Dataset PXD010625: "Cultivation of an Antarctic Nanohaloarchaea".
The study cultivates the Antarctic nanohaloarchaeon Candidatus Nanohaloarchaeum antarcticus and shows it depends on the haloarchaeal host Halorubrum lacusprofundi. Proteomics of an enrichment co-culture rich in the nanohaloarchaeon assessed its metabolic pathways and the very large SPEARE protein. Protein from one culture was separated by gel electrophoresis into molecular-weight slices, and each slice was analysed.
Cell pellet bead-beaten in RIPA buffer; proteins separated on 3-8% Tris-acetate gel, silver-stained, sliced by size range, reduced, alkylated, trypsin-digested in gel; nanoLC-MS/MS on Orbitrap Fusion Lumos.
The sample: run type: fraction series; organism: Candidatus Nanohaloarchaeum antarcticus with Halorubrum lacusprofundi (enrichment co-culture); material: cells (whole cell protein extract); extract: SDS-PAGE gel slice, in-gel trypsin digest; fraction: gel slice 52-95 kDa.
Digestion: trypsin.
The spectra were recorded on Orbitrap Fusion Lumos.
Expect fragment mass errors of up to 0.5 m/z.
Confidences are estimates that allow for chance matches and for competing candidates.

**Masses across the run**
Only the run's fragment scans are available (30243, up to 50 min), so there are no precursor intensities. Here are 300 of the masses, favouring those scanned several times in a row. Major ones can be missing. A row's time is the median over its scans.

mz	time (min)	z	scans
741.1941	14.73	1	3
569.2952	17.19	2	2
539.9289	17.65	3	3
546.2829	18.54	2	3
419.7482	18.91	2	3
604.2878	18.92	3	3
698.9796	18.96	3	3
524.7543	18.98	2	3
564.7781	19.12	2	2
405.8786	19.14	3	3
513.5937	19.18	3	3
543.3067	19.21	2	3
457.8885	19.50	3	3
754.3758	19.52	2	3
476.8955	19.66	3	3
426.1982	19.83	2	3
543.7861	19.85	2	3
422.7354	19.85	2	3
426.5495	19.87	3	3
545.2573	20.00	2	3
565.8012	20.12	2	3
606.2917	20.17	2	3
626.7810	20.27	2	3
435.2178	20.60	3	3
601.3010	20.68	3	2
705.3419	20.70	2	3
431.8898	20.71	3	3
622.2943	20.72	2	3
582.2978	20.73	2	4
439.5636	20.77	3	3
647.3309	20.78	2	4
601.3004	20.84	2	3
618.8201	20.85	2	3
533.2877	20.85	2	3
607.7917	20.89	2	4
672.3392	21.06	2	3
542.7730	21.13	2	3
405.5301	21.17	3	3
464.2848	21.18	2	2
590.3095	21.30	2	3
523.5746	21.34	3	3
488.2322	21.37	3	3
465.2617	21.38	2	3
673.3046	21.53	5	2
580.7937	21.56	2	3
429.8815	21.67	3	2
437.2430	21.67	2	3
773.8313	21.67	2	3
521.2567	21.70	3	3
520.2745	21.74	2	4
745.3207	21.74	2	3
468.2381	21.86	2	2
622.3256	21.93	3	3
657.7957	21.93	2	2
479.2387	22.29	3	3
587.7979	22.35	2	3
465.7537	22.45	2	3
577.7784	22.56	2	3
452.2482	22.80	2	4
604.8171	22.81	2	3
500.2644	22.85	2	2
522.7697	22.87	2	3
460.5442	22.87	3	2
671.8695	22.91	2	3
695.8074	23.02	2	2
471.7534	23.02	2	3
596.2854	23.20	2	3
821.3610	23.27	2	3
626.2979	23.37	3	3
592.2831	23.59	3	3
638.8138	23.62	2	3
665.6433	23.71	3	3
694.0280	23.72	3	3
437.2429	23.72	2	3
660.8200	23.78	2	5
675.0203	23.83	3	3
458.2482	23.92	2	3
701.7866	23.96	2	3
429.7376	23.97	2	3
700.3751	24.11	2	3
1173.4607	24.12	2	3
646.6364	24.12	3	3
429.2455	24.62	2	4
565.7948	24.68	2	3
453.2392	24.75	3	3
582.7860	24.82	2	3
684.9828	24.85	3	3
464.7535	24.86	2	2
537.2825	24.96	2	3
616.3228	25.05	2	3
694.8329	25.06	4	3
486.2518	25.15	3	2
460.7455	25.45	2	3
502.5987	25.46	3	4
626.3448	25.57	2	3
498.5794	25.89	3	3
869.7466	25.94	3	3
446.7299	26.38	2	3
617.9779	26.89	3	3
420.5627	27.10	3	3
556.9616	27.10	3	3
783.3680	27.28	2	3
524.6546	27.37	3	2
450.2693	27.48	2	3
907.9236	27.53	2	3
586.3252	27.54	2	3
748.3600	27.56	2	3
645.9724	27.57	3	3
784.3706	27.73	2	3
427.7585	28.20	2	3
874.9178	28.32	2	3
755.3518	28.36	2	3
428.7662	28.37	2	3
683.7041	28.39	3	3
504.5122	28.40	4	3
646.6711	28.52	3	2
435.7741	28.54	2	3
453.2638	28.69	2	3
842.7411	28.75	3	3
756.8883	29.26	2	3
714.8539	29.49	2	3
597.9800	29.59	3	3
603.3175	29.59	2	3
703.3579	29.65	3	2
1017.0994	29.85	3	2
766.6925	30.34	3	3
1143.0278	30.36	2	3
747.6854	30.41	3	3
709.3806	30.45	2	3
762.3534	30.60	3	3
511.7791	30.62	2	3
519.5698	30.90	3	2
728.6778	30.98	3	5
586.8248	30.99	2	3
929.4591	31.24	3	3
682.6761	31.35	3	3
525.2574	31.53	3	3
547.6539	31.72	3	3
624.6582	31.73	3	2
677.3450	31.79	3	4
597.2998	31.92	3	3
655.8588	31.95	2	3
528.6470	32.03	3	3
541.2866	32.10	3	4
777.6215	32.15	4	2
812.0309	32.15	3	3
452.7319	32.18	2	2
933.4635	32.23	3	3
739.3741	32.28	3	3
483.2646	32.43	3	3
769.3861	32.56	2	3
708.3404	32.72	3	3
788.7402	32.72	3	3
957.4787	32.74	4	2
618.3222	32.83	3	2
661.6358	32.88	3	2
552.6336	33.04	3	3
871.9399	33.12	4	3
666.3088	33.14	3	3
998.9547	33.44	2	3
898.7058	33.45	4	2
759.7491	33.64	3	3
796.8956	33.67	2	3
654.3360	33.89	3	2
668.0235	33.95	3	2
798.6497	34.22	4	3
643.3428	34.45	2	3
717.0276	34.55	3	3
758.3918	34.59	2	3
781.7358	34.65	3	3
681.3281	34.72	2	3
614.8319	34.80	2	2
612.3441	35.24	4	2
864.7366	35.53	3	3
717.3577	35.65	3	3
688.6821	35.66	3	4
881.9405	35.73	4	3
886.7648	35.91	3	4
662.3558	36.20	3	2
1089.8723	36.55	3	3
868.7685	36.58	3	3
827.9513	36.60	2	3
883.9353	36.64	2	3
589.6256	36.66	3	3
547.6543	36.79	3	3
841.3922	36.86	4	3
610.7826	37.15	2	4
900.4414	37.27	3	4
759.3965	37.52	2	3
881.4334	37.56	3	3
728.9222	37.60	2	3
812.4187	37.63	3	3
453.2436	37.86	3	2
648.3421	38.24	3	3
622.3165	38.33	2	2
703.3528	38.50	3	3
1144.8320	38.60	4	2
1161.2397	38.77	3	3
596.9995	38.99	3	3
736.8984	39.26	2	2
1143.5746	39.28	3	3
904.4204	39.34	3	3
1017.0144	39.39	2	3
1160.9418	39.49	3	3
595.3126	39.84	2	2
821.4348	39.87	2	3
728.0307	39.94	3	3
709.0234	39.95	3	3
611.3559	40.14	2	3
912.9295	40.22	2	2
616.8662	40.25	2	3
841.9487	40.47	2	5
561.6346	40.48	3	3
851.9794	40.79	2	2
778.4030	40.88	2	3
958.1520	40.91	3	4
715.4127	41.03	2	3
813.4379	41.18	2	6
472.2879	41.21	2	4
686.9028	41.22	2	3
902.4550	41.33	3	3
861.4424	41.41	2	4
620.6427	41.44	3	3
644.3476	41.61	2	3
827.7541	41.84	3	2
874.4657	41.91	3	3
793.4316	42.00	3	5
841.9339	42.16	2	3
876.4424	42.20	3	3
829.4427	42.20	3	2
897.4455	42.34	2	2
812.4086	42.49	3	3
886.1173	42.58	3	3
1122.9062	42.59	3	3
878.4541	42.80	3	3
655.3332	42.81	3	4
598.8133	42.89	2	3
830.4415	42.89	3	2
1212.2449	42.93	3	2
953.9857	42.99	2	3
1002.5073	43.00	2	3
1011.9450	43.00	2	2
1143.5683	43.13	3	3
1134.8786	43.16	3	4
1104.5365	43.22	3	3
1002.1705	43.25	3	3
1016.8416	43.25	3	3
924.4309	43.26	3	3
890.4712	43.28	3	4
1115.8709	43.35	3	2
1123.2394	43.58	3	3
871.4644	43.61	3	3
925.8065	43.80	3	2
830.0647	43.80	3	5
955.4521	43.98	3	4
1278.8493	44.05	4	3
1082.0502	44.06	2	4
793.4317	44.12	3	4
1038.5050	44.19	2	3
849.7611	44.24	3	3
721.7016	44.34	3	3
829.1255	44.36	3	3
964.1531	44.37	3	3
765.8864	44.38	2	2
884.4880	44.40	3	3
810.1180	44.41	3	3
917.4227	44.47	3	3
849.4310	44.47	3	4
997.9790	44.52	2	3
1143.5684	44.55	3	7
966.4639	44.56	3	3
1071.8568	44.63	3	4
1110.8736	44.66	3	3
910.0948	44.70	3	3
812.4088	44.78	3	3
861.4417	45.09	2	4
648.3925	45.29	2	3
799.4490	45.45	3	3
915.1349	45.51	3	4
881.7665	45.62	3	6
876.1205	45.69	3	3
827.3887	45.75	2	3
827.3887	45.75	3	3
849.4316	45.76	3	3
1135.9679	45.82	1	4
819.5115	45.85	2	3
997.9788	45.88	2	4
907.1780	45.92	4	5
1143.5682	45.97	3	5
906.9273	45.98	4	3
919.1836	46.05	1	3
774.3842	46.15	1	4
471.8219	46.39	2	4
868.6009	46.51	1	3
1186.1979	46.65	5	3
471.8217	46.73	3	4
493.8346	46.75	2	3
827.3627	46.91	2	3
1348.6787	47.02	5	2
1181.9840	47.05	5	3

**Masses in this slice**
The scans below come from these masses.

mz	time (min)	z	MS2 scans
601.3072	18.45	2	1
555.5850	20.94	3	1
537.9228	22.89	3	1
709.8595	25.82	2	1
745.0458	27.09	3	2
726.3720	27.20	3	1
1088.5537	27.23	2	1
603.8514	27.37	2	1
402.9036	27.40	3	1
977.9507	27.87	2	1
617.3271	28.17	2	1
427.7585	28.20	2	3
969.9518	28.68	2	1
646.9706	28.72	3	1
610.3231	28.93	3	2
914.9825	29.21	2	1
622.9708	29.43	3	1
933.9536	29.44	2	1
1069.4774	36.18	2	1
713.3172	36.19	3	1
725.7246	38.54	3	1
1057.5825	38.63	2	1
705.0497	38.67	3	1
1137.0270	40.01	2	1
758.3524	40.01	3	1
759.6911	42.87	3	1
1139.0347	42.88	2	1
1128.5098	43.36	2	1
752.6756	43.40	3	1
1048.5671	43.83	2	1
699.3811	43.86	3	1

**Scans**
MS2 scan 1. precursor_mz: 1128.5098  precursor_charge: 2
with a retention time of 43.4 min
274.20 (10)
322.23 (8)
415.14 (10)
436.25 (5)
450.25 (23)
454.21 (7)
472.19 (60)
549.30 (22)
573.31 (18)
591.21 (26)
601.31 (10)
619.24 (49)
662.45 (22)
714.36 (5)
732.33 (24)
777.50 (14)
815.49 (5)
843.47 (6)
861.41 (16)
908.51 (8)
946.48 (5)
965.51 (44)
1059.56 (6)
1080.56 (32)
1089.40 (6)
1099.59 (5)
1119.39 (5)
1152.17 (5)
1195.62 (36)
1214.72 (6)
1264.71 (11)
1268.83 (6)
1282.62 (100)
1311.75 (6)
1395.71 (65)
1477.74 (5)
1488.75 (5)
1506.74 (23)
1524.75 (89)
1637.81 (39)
Rank 1: [Gln->pyro-Glu]-QSTDGFIELSDDGMDIVQFR
Conf.: 0.99
Could also be: none
Fragment annotation:
322.23 y2 +FR
450.25 y3 +Q
549.30 y4 +V
662.45 y5 +I
777.50 y6 +D
908.51 y7 +M
965.51 y8 +G
1080.56 y9 +D
1195.62 y10 +D
1282.62 y11 +S
1395.71 y12 +L
1524.75 y13 +E
1637.81 y14 +I
415.14 b4
472.19 b5 +G
619.24 b6 +F
732.33 b7 +I
861.41 b8 +E
1264.71 y11-H2O
1506.74 y13-H2O
454.21 b5-H2O
601.31 b6-H2O
714.36 b7-H2O
843.47 b8-H2O
591.21 a6
946.48 a9

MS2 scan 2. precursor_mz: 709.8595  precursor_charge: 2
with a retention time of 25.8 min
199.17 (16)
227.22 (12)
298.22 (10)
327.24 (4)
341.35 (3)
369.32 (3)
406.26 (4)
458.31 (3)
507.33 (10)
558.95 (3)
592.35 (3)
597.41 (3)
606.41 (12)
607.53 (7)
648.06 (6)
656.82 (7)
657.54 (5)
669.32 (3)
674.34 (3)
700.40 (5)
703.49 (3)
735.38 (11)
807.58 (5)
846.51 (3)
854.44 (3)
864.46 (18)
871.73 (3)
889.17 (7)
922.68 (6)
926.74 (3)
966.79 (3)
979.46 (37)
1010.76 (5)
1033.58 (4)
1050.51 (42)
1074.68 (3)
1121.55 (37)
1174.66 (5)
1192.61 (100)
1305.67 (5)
Rank 1: IIAAADEEVTSGSR
Conf.: 0.99
Could also be: none
Fragment annotation:
406.26 y4
507.33 y5 +T
606.41 y6 +V
735.38 y7 +E
864.46 y8 +E
979.46 y9 +D
1050.51 y10 +A
1121.55 y11 +A
1192.61 y12 +A
1305.67 y13 +I
227.22 b2 +II
298.22 b3 +A
369.32 b4 +A
846.51 y8-H2O
1033.58 y10-NH3
1174.66 y12-H2O
199.17 a2
341.35 a4

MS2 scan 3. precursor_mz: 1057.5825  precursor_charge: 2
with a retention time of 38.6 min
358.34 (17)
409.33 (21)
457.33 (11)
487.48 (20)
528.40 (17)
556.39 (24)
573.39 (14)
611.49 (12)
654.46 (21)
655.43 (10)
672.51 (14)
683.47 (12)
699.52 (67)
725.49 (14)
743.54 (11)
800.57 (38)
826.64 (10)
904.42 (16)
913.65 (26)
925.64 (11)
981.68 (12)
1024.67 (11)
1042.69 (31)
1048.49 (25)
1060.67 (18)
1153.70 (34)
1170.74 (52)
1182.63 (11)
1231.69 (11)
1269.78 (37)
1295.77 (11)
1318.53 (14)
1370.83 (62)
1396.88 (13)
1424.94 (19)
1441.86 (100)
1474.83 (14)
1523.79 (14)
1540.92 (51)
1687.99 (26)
Rank 1: QSPLFVATVQEITPDGAVIK at M+1
Conf.: 0.99
Could also be: none
Fragment annotation:
487.48 y5
699.52 y7 +PD
800.57 y8 +T
913.65 y9 +I
1042.69 y10 +E
1170.74 y11 +Q
1269.78 y12 +V
1370.83 y13 +T
1441.86 y14 +A
1540.92 y15 +V
1687.99 y16 +F
573.39 b5
672.51 b6 +V
743.54 b7 +A
1024.67 y10-H2O
1153.70 y11-NH3
1424.94 y14-NH3
409.33 b4-NH3
556.39 b5-NH3
654.46 b6-H2O
725.49 b7-H2O
826.64 b8-H2O
925.64 b9-H2O
1182.63 b11-H2O
1295.77 b12-H2O
1396.88 b13-H2O
1048.49 parent-H2O++

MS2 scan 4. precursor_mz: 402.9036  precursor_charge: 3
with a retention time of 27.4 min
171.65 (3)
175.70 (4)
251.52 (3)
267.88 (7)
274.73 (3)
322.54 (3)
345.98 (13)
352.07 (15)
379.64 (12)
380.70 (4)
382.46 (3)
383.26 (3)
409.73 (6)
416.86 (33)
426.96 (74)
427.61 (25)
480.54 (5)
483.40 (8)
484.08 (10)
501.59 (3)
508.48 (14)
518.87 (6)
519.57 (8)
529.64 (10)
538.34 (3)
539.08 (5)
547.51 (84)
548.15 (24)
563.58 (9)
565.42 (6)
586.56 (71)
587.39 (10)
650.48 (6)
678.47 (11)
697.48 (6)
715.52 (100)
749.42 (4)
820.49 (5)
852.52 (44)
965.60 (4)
Rank 1: LGALHEGIAAVR
Conf.: 0.99
Could also be: none
Fragment annotation:
529.64 y5
586.56 y6 +G
715.52 y7 +E
852.52 y8 +H
426.96 y8++
965.60 y9 +L
483.40 y9++
518.87 y10++ +A
547.51 y11++ +G
678.47 b7
697.48 y7-H2O
587.39 y6 isotope

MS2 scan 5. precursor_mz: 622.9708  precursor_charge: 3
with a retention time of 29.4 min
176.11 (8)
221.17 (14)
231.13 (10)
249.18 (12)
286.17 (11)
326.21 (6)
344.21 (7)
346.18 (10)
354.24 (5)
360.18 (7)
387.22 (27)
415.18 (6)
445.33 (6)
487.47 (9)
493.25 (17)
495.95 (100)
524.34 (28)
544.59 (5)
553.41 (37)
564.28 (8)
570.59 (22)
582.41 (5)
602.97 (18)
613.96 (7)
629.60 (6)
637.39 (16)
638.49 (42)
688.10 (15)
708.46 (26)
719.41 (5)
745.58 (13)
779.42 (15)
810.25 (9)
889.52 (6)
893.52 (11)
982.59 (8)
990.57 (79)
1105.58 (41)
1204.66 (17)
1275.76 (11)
Rank 1: FTEDVAVDPNAAIHPDR
Conf.: 0.99
Could also be: none
Fragment annotation:
387.22 y3 +PDR
524.34 y4 +H
637.39 y5 +I
708.46 y6 +A
779.42 y7 +A
893.52 y8 +N
990.57 y9 +P
495.95 y9++
1105.58 y10 +D
553.41 y10++
1204.66 y11 +V
602.97 y11++
1275.76 y12 +A
638.49 y12++
688.10 y13++ +V
745.58 y14++ +D
810.25 y15++ +E
249.18 b2 +FT
493.25 b4 +ED
629.60 y12-H2O++
231.13 b2-H2O
360.18 b3-H2O
221.17 a2
564.28 a5

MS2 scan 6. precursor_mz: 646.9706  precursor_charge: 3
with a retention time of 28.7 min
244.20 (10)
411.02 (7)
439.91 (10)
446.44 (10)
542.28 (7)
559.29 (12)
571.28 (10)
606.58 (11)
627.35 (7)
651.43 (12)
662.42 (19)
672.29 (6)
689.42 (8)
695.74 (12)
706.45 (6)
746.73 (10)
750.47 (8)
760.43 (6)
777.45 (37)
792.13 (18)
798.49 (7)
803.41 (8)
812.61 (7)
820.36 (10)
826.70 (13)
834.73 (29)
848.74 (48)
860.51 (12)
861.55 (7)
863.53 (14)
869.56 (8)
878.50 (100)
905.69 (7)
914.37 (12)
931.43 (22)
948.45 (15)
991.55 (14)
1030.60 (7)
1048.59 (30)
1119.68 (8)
Rank 1: MANNQFNAGITDNNSLSK
Conf.: 0.90
Could also be: none
Fragment annotation:
662.42 y6
777.45 y7 +D
878.50 y8 +T
439.91 y8++
991.55 y9 +I
1048.59 y10 +G
1119.68 y11 +A
559.29 b5
706.45 b6 +F
820.36 b7 +N
446.44 b8++ +A
948.45 b9 +G
760.43 y7-NH3
1030.60 y10-H2O
542.28 b5-NH3
689.42 b6-NH3
931.43 b9-NH3

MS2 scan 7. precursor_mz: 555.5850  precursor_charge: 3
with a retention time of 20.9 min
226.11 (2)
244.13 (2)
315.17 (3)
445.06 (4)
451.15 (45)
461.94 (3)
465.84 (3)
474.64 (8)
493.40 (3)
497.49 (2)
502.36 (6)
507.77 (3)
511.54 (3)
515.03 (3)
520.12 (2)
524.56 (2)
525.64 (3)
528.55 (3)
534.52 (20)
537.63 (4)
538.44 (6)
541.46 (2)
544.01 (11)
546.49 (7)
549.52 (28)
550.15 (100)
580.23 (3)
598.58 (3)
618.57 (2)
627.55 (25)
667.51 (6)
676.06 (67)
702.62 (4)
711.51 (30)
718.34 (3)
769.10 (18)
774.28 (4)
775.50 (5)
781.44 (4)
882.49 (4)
Rank 1: QDAPGEHRGYEYSR
Conf.: 0.99
Could also be: none
Fragment annotation:
774.28 y6
534.52 y8++ +HR
627.55 y10++ +GE
676.06 y11++ +P
711.51 y12++ +A
769.10 y13++ +D
315.17 b3 +QDA
226.11 b2-H2O
580.23 b6-H2O
451.15 y11+++ or b5-H2O
474.64 b9++ or y12+++
549.52 parent-H2O+++

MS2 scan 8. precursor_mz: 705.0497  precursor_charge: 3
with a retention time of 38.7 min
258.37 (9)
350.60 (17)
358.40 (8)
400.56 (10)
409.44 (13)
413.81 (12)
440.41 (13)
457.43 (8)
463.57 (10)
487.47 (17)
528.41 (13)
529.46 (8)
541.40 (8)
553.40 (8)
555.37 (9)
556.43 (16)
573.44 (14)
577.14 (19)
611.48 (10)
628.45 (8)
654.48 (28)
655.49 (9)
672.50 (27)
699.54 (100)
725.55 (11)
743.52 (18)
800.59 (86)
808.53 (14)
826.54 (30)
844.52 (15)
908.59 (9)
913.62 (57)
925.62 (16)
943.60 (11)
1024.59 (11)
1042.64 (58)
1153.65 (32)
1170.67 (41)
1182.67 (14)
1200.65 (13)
Rank 1: QSPLFVATVQEITPDGAVIK
Conf.: 0.90
Could also be: none
Fragment annotation:
487.47 y5
699.54 y7 +PD
350.60 y7++
800.59 y8 +T
913.62 y9 +I
457.43 y9++
1042.64 y10 +E
1170.67 y11 +Q
573.44 b5
672.50 b6 +V
743.52 b7 +A
943.60 b9 +TV
1200.65 b11 +QE
577.14 y11-H2O++
555.37 b5-H2O
556.43 b5-NH3
654.48 b6-H2O
725.55 b7-H2O
826.54 b8-H2O
925.62 b9-H2O
1182.67 b11-H2O
844.52 b8 or y16++

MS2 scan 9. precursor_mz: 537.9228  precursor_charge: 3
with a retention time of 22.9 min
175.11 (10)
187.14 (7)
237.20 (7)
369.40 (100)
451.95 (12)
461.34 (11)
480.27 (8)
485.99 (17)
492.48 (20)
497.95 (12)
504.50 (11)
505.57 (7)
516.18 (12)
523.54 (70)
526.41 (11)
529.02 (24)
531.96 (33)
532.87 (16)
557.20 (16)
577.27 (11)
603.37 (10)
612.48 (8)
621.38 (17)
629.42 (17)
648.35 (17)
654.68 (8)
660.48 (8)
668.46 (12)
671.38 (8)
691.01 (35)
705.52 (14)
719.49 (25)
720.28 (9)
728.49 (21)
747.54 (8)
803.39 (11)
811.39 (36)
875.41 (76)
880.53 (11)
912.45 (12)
Rank 1: TIREEMDYNRER
Conf.: 0.95
Could also be: none
Fragment annotation:
175.11 y1 +R
369.40 y5++
492.48 y7++ +MD
621.38 y9++ +EE
504.50 y11+++ +IR
629.42 b5
875.41 b7 +MD
654.68 b10++ +YNR
719.49 b11++ +E
480.27 b11+++
187.14 a2
557.20 y8++ or y4-NH3
531.96 parent-H2O+++

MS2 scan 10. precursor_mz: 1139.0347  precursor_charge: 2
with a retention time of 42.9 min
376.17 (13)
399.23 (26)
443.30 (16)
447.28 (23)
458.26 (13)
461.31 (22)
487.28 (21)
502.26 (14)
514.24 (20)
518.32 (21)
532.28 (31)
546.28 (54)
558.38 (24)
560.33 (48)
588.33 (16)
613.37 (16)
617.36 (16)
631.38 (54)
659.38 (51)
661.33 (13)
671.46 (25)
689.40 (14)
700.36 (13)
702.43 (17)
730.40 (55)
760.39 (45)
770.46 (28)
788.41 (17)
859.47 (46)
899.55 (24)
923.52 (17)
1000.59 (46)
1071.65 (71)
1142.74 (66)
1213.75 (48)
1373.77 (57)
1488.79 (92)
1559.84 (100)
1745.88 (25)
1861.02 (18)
Rank 1: EWTDWADC[Carbamidomethyl]AAATEVLAGALAR
Conf.: 0.99
Could also be: none
Fragment annotation:
487.28 y5
558.38 y6 +A
671.46 y7 +L
770.46 y8 +V
899.55 y9 +E
1000.59 y10 +T
1071.65 y11 +A
1142.74 y12 +A
1213.75 y13 +A
1373.77 y14 +C[Carbamidomethyl]
1488.79 y15 +D
1559.84 y16 +A
1745.88 y17 +W
1861.02 y18 +D
532.28 b4
399.23 b3-H2O
514.24 b4-H2O
700.36 b5-H2O

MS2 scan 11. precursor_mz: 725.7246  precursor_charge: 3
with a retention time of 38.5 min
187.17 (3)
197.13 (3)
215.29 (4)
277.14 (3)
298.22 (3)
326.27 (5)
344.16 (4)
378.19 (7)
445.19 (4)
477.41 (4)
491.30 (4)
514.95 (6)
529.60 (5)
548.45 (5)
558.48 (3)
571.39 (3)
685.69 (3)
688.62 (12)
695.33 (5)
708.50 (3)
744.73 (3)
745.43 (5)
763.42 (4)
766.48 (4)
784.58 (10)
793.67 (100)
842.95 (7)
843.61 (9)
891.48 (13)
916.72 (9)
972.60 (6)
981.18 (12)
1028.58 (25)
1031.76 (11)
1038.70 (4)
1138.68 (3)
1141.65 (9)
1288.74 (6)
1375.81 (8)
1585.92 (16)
Rank 1: ITEFVPLSFIHQNTPLYR
Conf.: 0.99
Could also be: none
Fragment annotation:
548.45 y4
763.42 y6 +NT
891.48 y7 +Q
1028.58 y8 +H
514.95 y8++
1141.65 y9 +I
571.39 y9++
1288.74 y10 +F
1375.81 y11 +S
688.62 y11++
1585.92 y13 +PL
793.67 y13++
529.60 y13+++
842.95 y14++ +V
916.72 y15++ +F
981.18 y16++ +E
1031.76 y17++ +T
215.29 b2 +IT
344.16 b3 +E
491.30 b4 +F
784.58 y13-H2O++
197.13 b2-H2O
326.27 b3-H2O
187.17 a2

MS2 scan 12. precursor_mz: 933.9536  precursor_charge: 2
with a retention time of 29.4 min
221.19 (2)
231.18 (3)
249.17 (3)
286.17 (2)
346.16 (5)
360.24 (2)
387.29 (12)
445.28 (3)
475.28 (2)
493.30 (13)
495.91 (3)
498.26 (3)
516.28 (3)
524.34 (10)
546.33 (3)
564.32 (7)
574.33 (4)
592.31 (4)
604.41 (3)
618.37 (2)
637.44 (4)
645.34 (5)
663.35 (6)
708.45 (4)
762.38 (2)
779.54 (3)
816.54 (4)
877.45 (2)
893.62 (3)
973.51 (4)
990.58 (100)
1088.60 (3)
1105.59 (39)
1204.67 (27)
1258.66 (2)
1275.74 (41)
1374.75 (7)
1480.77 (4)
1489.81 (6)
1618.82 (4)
Same neutral mass as scan 5, in a different charge state and at about the same time. The peaks in common include scan 5's y6, y7, y8, y9, y9++, y10, y11 and y12.
Rank 1: FTEDVAVDPNAAIHPDR
Conf.: 0.99
Could also be: none
Fragment annotation:
387.29 y3 +PDR
524.34 y4 +H
637.44 y5 +I
708.45 y6 +A
779.54 y7 +A
893.62 y8 +N
990.58 y9 +P
495.91 y9++
1105.59 y10 +D
1204.67 y11 +V
1275.74 y12 +A
1374.75 y13 +V
1489.81 y14 +D
1618.82 y15 +E
249.17 b2 +FT
493.30 b4 +ED
592.31 b5 +V
663.35 b6 +A
877.45 b8 +VD
1480.77 b14
973.51 y9-NH3
1258.66 y12-NH3
231.18 b2-H2O
360.24 b3-H2O
475.28 b4-H2O
574.33 b5-H2O
645.34 b6-H2O
221.19 a2
564.32 a5

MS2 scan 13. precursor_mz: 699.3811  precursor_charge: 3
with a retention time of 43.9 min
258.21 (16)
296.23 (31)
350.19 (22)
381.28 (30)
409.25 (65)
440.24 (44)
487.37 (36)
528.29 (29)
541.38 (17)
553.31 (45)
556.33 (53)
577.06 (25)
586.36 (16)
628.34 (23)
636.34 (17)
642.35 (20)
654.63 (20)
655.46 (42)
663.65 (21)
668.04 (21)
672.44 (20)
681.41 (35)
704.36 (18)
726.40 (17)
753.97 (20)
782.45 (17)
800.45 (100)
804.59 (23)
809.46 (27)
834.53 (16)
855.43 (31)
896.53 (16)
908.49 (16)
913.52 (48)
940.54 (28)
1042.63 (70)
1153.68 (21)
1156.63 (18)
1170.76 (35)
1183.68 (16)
Relative to scan 8, the neutral mass is about 17.01 Da lighter. Recurring here: scan 8's y5, y7++, y8, y9, y10 and y11. Shifted by that mass: that scan's b5 to 556.33, b6 to 655.46, b7 to 726.40, b11 to 1183.68.
Rank 1: [Gln->pyro-Glu]-QSPLFVATVQEITPDGAVIK
Conf.: 0.99
Could also be: none
Fragment annotation:
487.37 y5
350.19 y7++ +PD
800.45 y8 +T
913.52 y9 +I
1042.63 y10 +E
1170.76 y11 +Q
296.23 b3 +[Gln->pyro-Glu]-QSP
409.25 b4 +L
556.33 b5 +F
655.46 b6 +V
726.40 b7 +A
1183.68 b11
782.45 y8-H2O
896.53 y9-NH3
1153.68 y11-NH3
577.06 y11-H2O++
940.54 y18-H2O++
809.46 b8-H2O
908.49 b9-H2O

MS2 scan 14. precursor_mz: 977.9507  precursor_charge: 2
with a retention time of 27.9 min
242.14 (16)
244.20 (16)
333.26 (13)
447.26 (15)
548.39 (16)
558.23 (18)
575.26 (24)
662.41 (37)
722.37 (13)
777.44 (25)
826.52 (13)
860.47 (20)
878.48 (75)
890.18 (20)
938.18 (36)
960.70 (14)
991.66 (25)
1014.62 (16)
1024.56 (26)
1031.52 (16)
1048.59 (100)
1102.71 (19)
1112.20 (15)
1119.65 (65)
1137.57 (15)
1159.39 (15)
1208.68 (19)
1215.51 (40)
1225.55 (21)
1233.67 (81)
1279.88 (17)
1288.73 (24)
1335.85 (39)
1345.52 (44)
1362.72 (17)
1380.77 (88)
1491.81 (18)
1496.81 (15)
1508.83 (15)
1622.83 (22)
Compared with scan 6, the neutral mass is about 16.00 Da heavier. Shared peaks include that scan's y6, y7, y8, y9, y10 and y11. Shifted by that mass: that scan's b5 to 575.26, b6 to 722.37.
Rank 1: M[Oxidation]ANNQFNAGITDNNSLSK
Conf.: 0.99
Could also be: none
Fragment annotation:
548.39 y5
662.41 y6 +N
777.44 y7 +D
878.48 y8 +T
991.66 y9 +I
1048.59 y10 +G
1119.65 y11 +A
1233.67 y12 +N
1380.77 y13 +F
1508.83 y14 +Q
1622.83 y15 +N
333.26 b3 +M[Oxidation]AN
447.26 b4 +N
575.26 b5 +Q
722.37 b6 +F
860.47 y8-H2O
1031.52 y10-NH3
1362.72 y13-H2O
1491.81 y14-NH3
558.23 b5-NH3

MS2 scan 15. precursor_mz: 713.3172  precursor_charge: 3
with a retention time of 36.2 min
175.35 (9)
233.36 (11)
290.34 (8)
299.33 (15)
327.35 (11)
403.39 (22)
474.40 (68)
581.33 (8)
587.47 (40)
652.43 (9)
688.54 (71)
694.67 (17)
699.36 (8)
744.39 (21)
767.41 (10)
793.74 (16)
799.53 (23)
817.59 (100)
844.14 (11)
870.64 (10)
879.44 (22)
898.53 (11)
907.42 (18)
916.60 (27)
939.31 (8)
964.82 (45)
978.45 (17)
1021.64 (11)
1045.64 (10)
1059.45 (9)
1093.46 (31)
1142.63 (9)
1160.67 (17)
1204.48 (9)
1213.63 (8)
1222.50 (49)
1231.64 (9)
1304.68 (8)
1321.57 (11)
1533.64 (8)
Rank 1: YYAGC[Carbamidomethyl]EYADEVETLAIDR
Conf.: 0.99
Could also be: none
Fragment annotation:
175.35 y1 +R
290.34 y2 +D
403.39 y3 +I
474.40 y4 +A
587.47 y5 +L
688.54 y6 +T
817.59 y7 +E
916.60 y8 +V
1045.64 y9 +E
1160.67 y10 +D
1231.64 y11 +A
327.35 b2 +YY
744.39 b6
907.42 b7 +Y
978.45 b8 +A
1093.46 b9 +D
1222.50 b10 +E
1321.57 b11 +V
799.53 y7-H2O
1142.63 y10-H2O
1213.63 y11-H2O
1204.48 b10-H2O
652.43 b11-H2O++
1533.64 b13-H2O
767.41 b13-H2O++
299.33 a2
879.44 a7

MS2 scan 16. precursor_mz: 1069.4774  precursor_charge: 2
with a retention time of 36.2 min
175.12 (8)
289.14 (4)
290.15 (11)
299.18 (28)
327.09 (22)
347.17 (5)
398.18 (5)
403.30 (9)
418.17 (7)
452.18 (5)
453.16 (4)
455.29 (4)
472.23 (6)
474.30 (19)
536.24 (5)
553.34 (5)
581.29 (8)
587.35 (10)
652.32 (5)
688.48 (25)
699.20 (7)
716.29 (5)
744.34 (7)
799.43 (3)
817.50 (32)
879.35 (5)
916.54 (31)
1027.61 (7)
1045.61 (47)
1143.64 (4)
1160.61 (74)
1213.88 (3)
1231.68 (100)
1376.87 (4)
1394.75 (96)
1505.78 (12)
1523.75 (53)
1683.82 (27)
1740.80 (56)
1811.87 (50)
The same neutral mass as scan 15, in a different charge state and at about the same time. Shared peaks include scan 15's y4, y5, y6, y7, y8, y9, y10 and y11.
Rank 1: YYAGC[Carbamidomethyl]EYADEVETLAIDR
Conf.: 0.99
Could also be: none
Fragment annotation:
175.12 y1 +R
290.15 y2 +D
403.30 y3 +I
474.30 y4 +A
587.35 y5 +L
688.48 y6 +T
817.50 y7 +E
916.54 y8 +V
1045.61 y9 +E
1160.61 y10 +D
581.29 y10++
1231.68 y11 +A
1394.75 y12 +Y
1523.75 y13 +E
1683.82 y14 +C[Carbamidomethyl]
1740.80 y15 +G
1811.87 y16 +A
327.09 b2 +YY
398.18 b3 +A
455.29 b4 +G
744.34 b6 +C[Carbamidomethyl]E
799.43 y7-H2O
1027.61 y9-H2O
1143.64 y10-NH3
1505.78 y13-H2O
299.18 a2
716.29 a6
879.35 a7

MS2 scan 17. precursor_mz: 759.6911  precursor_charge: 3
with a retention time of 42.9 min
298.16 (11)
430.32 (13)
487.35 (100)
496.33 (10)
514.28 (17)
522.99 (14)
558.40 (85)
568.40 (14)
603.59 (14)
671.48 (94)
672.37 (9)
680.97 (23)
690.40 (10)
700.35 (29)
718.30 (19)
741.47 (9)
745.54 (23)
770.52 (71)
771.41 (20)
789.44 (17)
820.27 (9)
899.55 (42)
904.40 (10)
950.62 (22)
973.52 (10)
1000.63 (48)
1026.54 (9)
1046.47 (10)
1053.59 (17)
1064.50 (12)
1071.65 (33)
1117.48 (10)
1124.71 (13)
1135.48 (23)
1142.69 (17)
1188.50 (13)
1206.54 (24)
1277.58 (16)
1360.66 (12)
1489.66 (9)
The same neutral mass as scan 10, at another charge and at about the same time. Shared peaks include scan 10's y5, y6, y7, y8, y9, y10, y11 and y12.
Rank 1: EWTDWADC[Carbamidomethyl]AAATEVLAGALAR
Conf.: 0.99
Could also be: none
Fragment annotation:
430.32 y4
487.35 y5 +G
558.40 y6 +A
671.48 y7 +L
770.52 y8 +V
899.55 y9 +E
1000.63 y10 +T
1071.65 y11 +A
1142.69 y12 +A
718.30 b5
789.44 b6 +A
904.40 b7 +D
1064.50 b8 +C[Carbamidomethyl]
1135.48 b9 +A
568.40 b9++
1206.54 b10 +A
603.59 b10++
1277.58 b11 +A
1124.71 y12-H2O
298.16 b2-H2O
514.28 b4-H2O
700.35 b5-H2O
1046.47 b8-H2O
1117.48 b9-H2O
1188.50 b10-H2O
680.97 b12-H2O++
1489.66 b13-H2O
672.37 y7 isotope
771.41 y8 isotope

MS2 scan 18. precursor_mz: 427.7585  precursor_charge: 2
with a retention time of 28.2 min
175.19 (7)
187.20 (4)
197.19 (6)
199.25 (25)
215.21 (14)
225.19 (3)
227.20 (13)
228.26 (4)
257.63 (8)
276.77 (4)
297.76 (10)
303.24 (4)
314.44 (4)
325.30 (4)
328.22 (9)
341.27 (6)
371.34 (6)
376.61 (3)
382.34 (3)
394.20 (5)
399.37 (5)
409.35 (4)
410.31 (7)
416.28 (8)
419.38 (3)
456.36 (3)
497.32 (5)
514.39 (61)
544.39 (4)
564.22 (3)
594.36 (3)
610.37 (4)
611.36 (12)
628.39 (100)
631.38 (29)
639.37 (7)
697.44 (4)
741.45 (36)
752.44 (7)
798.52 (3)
Rank 1: not identified

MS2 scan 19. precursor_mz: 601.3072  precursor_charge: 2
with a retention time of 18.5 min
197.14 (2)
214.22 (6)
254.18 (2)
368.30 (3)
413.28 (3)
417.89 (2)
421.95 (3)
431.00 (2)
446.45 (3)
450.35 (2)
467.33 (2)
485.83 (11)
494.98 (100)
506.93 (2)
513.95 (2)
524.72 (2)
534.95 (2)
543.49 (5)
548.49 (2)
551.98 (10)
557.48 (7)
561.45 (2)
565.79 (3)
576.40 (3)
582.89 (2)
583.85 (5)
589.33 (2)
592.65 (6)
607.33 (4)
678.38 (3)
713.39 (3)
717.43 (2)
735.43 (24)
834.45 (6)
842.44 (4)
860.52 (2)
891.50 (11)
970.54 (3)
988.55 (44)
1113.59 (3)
Rank 1: VNPGVGAGHHEK
Conf.: 0.99
Could also be: none
Fragment annotation:
413.28 y3 +HEK
607.33 y5 +GH
678.38 y6 +A
735.43 y7 +G
834.45 y8 +V
417.89 y8++
891.50 y9 +G
446.45 y9++
988.55 y10 +P
494.98 y10++
551.98 y11++ +N
214.22 b2 +VN
467.33 b5 +PGV
589.33 y5-H2O
717.43 y7-H2O
970.54 y10-H2O
485.83 y10-H2O++
197.14 b2-NH3
450.35 b5-NH3

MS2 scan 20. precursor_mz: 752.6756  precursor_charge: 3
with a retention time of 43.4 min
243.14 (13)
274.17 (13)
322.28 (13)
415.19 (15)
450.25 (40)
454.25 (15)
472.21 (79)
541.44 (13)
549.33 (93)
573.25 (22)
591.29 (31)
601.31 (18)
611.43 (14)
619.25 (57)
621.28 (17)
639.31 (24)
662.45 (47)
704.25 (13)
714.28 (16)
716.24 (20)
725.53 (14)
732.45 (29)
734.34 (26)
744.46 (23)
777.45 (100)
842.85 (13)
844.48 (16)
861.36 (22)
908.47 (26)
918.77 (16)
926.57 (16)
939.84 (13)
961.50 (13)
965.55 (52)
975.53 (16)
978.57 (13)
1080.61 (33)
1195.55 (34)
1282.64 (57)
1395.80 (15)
The same neutral mass as scan 1, at another charge and at about the same time. The peaks in common include scan 1's y5, y6, y7, y8, y9, y10, y11 and y12.
Rank 1: [Gln->pyro-Glu]-QSTDGFIELSDDGMDIVQFR
Conf.: 0.99
Could also be: none
Fragment annotation:
322.28 y2 +FR
450.25 y3 +Q
549.33 y4 +V
662.45 y5 +I
777.45 y6 +D
908.47 y7 +M
965.55 y8 +G
1080.61 y9 +D
1195.55 y10 +D
1282.64 y11 +S
1395.80 y12 +L
415.19 b4
472.21 b5 +G
619.25 b6 +F
732.45 b7 +I
861.36 b8 +E
454.25 b5-H2O
601.31 b6-H2O
714.28 b7-H2O
591.29 a6

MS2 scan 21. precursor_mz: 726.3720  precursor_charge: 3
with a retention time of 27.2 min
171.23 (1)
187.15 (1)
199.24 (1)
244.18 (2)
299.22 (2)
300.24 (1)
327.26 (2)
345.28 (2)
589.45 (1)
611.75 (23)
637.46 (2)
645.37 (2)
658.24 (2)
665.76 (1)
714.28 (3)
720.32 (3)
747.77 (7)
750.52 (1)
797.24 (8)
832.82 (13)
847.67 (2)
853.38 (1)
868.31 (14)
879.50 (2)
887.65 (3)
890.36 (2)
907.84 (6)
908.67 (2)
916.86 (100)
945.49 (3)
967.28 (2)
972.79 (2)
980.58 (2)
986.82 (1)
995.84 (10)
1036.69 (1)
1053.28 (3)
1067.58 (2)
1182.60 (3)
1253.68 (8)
Rank 1: ADGTPAAVYDRGDLGKEAITR at M+1
Conf.: 0.99
Could also be: none
Fragment annotation:
887.65 y8
747.77 y13++
797.24 y14++ +V
832.82 y15++ +A
868.31 y16++ +A
916.86 y17++ +P
611.75 y17+++
995.84 y19++ +GT
1053.28 y20++ +D
345.28 b4
720.32 parent-H2O+++

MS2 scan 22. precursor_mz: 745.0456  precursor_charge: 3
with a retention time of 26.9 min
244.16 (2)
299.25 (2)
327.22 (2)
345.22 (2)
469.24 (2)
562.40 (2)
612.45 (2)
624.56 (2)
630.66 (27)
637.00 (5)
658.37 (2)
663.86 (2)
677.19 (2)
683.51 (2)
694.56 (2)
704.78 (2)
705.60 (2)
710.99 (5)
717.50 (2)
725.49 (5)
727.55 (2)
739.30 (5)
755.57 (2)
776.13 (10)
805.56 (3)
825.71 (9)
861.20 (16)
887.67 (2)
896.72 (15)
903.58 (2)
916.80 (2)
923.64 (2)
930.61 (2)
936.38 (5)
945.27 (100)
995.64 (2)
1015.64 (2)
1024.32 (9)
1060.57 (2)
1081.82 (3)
Rank 1: ADGTPAAVYDRGD[Carbamidomethyl]LGKEAITR
Conf.: 0.55
Could also be: ADGTPAAVYD[Carbamidomethyl]RGDLGKEAITR (0.05); ADGTPAAVYDRGDLGKE[Carbamidomethyl]AITR (0.05); other (0.35)
Fragment annotation under the best match:
637.00 y11++
776.13 y13++ +YD
825.71 y14++ +V
861.20 y15++ +A
896.72 y16++ +A
945.27 y17++ +P
630.66 y17+++
1024.32 y19++ +GT
1081.82 y20++ +D
327.22 b4-H2O
739.30 parent-H2O+++

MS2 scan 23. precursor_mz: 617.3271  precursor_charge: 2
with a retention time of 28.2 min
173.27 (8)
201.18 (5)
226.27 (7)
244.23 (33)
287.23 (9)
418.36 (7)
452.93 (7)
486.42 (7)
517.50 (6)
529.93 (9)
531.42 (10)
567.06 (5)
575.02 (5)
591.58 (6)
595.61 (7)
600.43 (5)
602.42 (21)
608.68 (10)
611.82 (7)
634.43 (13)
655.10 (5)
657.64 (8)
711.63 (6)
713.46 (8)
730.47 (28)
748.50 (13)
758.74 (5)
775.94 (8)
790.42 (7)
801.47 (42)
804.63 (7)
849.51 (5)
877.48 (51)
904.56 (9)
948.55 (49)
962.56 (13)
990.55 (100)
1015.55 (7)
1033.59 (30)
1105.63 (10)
Rank 1: TVEFRDELPK
Conf.: 0.95
Could also be: none
Fragment annotation:
244.23 y2 +PK
486.42 y4 +EL
904.56 y7 +FRD
452.93 y7++
1033.59 y8 +E
517.50 y8++
567.06 y9++ +V
201.18 b2 +TV
748.50 b6
877.48 b7 +E
990.55 b8 +L
226.27 y2-H2O
1015.55 y8-H2O
730.47 b6-H2O
173.27 a2
849.51 a7
962.56 a8
608.68 parent-H2O++

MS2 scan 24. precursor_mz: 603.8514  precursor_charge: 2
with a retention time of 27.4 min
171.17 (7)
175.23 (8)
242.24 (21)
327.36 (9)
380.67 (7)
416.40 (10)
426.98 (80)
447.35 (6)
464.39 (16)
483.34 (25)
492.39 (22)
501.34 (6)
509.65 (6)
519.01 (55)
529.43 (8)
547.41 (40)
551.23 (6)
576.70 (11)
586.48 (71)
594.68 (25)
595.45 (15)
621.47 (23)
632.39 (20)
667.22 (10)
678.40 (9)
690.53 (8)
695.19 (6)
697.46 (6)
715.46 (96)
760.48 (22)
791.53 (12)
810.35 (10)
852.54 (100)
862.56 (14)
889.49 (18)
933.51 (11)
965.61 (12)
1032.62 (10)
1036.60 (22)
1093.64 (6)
The same neutral mass as scan 4, in a different charge state and at about the same time. The peaks in common include scan 4's y6, y7, y8, y8++, y9, y9++, y10++ and y11++.
Rank 1: LGALHEGIAAVR
Conf.: 0.99
Could also be: none
Fragment annotation:
175.23 y1 +R
416.40 y4 +AAV
529.43 y5 +I
586.48 y6 +G
715.46 y7 +E
852.54 y8 +H
426.98 y8++
965.61 y9 +L
483.34 y9++
1036.60 y10 +A
519.01 y10++
1093.64 y11 +G
547.41 y11++
171.17 b2 +LG
242.24 b3 +A
492.39 b5 +LH
621.47 b6 +E
678.40 b7 +G
791.53 b8 +I
862.56 b9 +A
933.51 b10 +A
1032.62 b11 +V
697.46 y7-H2O
327.36 a4
464.39 a5

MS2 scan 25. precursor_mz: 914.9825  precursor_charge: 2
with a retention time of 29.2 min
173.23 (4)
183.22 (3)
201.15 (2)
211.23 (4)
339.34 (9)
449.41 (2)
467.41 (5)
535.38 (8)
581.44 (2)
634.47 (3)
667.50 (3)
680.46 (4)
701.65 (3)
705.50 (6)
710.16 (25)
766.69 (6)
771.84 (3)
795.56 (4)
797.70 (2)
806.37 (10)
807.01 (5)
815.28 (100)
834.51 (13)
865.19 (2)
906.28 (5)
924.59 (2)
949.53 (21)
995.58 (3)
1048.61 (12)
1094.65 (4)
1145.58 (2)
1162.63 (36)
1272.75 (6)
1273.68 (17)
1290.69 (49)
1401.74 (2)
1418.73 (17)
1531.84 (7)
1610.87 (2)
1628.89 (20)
Rank 1: TVPLKQNVDEAVSLC[Carbamidomethyl]R
Conf.: 0.99
Could also be: none
Fragment annotation:
535.38 y4
634.47 y5 +V
705.50 y6 +A
834.51 y7 +E
949.53 y8 +D
1048.61 y9 +V
1162.63 y10 +N
1290.69 y11 +Q
1418.73 y12 +K
710.16 y12++
1531.84 y13 +L
766.69 y13++
1628.89 y14 +P
815.28 y14++
201.15 b2 +TV
667.50 b6
995.58 b9 +NVD
1145.58 y10-NH3
1272.75 y11-H2O
1273.68 y11-NH3
1401.74 y12-NH3
1610.87 y14-H2O
183.22 b2-H2O
173.23 a2
806.37 y14-H2O++ or y14-NH3++
906.28 parent-H2O++

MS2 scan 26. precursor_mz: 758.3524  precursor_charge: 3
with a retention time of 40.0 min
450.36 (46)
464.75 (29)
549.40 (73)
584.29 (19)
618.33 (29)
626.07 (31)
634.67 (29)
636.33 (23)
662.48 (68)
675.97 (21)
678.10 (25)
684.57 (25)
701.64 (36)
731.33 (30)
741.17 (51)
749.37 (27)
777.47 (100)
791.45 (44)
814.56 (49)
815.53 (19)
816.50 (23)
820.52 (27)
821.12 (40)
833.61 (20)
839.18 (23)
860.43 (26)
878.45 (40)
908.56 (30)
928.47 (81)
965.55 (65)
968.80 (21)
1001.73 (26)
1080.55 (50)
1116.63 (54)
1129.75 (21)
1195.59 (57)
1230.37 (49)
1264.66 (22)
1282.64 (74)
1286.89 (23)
Compared with scan 1, this peptide measures about 17.03 Da heavier. Recurring here: scan 1's y4, y5, y6, y7, y8, y9, y10 and y11. Shifted by that mass: scan 1's b6 to 636.33, b7 to 749.37, b8 to 878.45.
Rank 1: QSTDGFIELSDDGMDIVQFR
Conf.: 0.99
Could also be: none
Fragment annotation:
450.36 y3 +QFR
549.40 y4 +V
662.48 y5 +I
777.47 y6 +D
908.56 y7 +M
965.55 y8 +G
1080.55 y9 +D
1195.59 y10 +D
1282.64 y11 +S
636.33 b6
749.37 b7 +I
878.45 b8 +E
1264.66 y11-H2O
618.33 b6-H2O
860.43 b8-H2O

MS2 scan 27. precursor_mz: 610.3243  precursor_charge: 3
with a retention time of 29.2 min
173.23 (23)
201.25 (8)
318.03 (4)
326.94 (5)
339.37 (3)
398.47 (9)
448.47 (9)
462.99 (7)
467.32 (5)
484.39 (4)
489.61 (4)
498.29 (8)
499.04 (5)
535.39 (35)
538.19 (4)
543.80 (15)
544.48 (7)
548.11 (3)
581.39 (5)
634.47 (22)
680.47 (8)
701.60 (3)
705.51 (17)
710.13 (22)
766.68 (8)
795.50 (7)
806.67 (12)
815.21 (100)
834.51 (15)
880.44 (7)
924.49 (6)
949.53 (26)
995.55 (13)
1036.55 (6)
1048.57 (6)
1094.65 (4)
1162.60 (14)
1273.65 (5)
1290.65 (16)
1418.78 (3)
The same neutral mass as scan 25, in a different charge state and at about the same time. Recurring here: scan 25's y8, y9, y10, y11, y12, y12++, y13++ and y14++.
Rank 1: TVPLKQNVDEAVSLC[Carbamidomethyl]R
Conf.: 0.99
Could also be: none
Fragment annotation:
448.47 y3 +LC[Carbamidomethyl]R
535.39 y4 +S
634.47 y5 +V
705.51 y6 +A
834.51 y7 +E
949.53 y8 +D
1048.57 y9 +V
1162.60 y10 +N
1290.65 y11 +Q
1418.78 y12 +K
710.13 y12++
766.68 y13++ +L
815.21 y14++ +P
543.80 y14+++
201.25 b2 +TV
995.55 b9
498.29 b9++
1273.65 y11-NH3
173.23 a2

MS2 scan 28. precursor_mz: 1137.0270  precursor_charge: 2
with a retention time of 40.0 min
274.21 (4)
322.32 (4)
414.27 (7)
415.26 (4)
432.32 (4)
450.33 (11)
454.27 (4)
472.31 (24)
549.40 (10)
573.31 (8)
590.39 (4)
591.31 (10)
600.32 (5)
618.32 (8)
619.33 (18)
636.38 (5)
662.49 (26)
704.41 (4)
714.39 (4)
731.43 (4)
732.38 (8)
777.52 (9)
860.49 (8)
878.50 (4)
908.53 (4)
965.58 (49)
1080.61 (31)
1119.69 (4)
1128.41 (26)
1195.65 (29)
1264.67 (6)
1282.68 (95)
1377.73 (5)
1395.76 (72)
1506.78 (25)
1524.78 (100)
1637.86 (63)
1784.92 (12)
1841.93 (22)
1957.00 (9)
The same neutral mass as scan 26, in a different charge state and at about the same time. Recurring here: scan 26's y4, y5, y6, y7, y8, y9, y10 and y11.
Rank 1: QSTDGFIELSDDGMDIVQFR
Conf.: 0.99
Could also be: none
Fragment annotation:
322.32 y2 +FR
450.33 y3 +Q
549.40 y4 +V
662.49 y5 +I
777.52 y6 +D
908.53 y7 +M
965.58 y8 +G
1080.61 y9 +D
1195.65 y10 +D
1282.68 y11 +S
1395.76 y12 +L
1524.78 y13 +E
1637.86 y14 +I
1784.92 y15 +F
1841.93 y16 +G
1957.00 y17 +D
636.38 b6
878.50 b8 +IE
1264.67 y11-H2O
1377.73 y12-H2O
1506.78 y13-H2O
414.27 b4-H2O
472.31 b5-NH3
618.32 b6-H2O
619.33 b6-NH3
731.43 b7-H2O
732.38 b7-NH3
860.49 b8-H2O
1128.41 parent-H2O++

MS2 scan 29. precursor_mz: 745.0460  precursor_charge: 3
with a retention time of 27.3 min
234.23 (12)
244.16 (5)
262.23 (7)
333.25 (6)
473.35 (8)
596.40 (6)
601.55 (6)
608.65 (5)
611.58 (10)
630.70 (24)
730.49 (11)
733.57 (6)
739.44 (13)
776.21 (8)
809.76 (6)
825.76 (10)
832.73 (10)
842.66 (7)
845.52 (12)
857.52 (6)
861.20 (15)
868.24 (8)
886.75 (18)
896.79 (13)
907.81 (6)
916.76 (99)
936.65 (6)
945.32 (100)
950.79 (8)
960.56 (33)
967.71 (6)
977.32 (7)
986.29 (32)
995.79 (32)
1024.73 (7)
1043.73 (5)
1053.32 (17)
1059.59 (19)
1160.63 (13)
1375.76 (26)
Rank 1: no confident match

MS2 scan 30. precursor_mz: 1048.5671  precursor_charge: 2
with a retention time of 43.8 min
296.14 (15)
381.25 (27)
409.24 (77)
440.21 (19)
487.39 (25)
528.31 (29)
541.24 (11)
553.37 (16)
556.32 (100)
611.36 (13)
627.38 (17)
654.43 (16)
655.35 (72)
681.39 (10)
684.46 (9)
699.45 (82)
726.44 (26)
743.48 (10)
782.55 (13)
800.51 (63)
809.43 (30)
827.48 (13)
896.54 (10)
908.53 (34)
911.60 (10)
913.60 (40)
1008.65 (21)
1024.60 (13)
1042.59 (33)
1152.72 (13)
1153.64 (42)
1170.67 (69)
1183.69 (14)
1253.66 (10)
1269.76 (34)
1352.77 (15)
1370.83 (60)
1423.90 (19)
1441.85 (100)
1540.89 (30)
Same neutral mass as scan 13, at another charge and at about the same time. Recurring here: scan 13's b6, b7, b11, y5, y8, y9, y10 and y11.
Rank 1: [Gln->pyro-Glu]-QSPLFVATVQEITPDGAVIK
Conf.: 0.99
Could also be: none
Fragment annotation:
487.39 y5
699.45 y7 +PD
800.51 y8 +T
913.60 y9 +I
1042.59 y10 +E
1170.67 y11 +Q
1269.76 y12 +V
1370.83 y13 +T
1441.85 y14 +A
1540.89 y15 +V
296.14 b3 +[Gln->pyro-Glu]-QSP
409.24 b4 +L
556.32 b5 +F
655.35 b6 +V
726.44 b7 +A
827.48 b8 +T
1183.69 b11 +VQE
681.39 y7-H2O
782.55 y8-H2O
896.54 y9-NH3
1024.60 y10-H2O
1152.72 y11-H2O
1153.64 y11-NH3
1352.77 y13-H2O
1423.90 y14-H2O
809.43 b8-H2O
908.53 b9-H2O
381.25 a4
528.31 a5
627.38 a6

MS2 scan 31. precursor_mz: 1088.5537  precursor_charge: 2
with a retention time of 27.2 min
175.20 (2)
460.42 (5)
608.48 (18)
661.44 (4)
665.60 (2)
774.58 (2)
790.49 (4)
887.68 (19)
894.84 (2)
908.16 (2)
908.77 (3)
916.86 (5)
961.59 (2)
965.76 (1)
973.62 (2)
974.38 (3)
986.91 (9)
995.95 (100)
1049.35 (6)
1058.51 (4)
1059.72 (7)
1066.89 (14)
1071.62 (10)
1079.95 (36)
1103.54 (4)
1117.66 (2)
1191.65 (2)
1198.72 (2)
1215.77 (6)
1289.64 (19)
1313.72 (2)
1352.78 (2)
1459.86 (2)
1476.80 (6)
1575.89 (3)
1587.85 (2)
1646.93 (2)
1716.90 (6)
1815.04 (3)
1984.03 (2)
Rank 1: ADGTPAAVYDRGDLGKEAITR
Conf.: 0.99
Could also be: none
Fragment annotation:
175.20 y1 +R
460.42 y4 +AIT
774.58 y7 +GKE
887.68 y8 +L
1059.72 y10 +GD
1215.77 y11 +R
608.48 y11++
916.86 y17++
995.95 y19++ +GT
961.59 b10
1117.66 b11 +R
1289.64 b13 +GD
1459.86 b15 +LG
1587.85 b16 +K
1716.90 b17 +E
1198.72 y11-NH3
1313.72 y12-NH3
1476.80 y13-NH3
1575.89 y14-NH3
1646.93 y15-NH3
1815.04 y17-NH3
986.91 y19-H2O++
1984.03 b20-H2O
1079.95 parent-H2O++

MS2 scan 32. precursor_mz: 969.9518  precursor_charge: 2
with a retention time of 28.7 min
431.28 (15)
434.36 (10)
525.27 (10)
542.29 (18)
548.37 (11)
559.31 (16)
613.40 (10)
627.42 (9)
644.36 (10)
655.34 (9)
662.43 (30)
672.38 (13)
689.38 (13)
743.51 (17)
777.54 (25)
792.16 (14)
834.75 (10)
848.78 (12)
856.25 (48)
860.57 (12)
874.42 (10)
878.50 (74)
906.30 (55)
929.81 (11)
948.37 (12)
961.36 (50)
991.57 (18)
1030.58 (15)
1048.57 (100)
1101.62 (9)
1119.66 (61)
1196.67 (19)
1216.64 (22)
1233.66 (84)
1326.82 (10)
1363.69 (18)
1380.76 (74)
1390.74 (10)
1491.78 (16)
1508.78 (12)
Same neutral mass as scan 6, in a different charge state and at about the same time. The peaks in common include scan 6's b5, b9, y6, y7, y8, y9, y10 and y11.
Rank 1: MANNQFNAGITDNNSLSK
Conf.: 0.99
Could also be: none
Fragment annotation:
434.36 y4
548.37 y5 +N
662.43 y6 +N
777.54 y7 +D
878.50 y8 +T
991.57 y9 +I
1048.57 y10 +G
1119.66 y11 +A
1233.66 y12 +N
1380.76 y13 +F
1508.78 y14 +Q
431.28 b4
559.31 b5 +Q
948.37 b9
644.36 y6-H2O
1030.58 y10-H2O
1101.62 y11-H2O
1216.64 y12-NH3
1491.78 y14-NH3
542.29 b5-NH3
689.38 b6-NH3
874.42 b8-NH3
1363.69 y13-NH3 or a13
961.36 parent-H2O++

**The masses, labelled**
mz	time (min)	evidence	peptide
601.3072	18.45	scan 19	VNPGVGAGHHEK
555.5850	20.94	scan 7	QDAPGEHRGYEYSR
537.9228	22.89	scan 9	TIREEMDYNRER
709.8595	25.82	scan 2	IIAAADEEVTSGSR
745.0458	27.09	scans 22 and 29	ADGTPAAVYDRGD[Carbamidomethyl]LGKEAITR (uncertain)
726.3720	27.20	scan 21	ADGTPAAVYDRGDLGKEAITR at M+1
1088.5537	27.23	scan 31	ADGTPAAVYDRGDLGKEAITR
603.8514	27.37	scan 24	LGALHEGIAAVR
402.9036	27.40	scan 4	LGALHEGIAAVR
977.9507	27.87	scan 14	M[Oxidation]ANNQFNAGITDNNSLSK
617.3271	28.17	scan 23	TVEFRDELPK
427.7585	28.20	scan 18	unlabelled
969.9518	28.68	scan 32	MANNQFNAGITDNNSLSK
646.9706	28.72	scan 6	MANNQFNAGITDNNSLSK
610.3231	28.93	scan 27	TVPLKQNVDEAVSLC[Carbamidomethyl]R
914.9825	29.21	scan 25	TVPLKQNVDEAVSLC[Carbamidomethyl]R
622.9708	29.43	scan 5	FTEDVAVDPNAAIHPDR
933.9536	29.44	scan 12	FTEDVAVDPNAAIHPDR
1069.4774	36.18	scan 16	YYAGC[Carbamidomethyl]EYADEVETLAIDR
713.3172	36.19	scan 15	YYAGC[Carbamidomethyl]EYADEVETLAIDR
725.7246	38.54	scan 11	ITEFVPLSFIHQNTPLYR
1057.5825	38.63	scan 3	QSPLFVATVQEITPDGAVIK at M+1
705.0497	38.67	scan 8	QSPLFVATVQEITPDGAVIK
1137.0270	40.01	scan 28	QSTDGFIELSDDGMDIVQFR
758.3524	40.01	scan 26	QSTDGFIELSDDGMDIVQFR
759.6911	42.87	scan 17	EWTDWADC[Carbamidomethyl]AAATEVLAGALAR
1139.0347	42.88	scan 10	EWTDWADC[Carbamidomethyl]AAATEVLAGALAR
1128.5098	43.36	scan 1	[Gln->pyro-Glu]-QSTDGFIELSDDGMDIVQFR
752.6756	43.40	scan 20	[Gln->pyro-Glu]-QSTDGFIELSDDGMDIVQFR
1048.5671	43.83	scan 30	[Gln->pyro-Glu]-QSPLFVATVQEITPDGAVIK
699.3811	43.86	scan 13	[Gln->pyro-Glu]-QSPLFVATVQEITPDGAVIK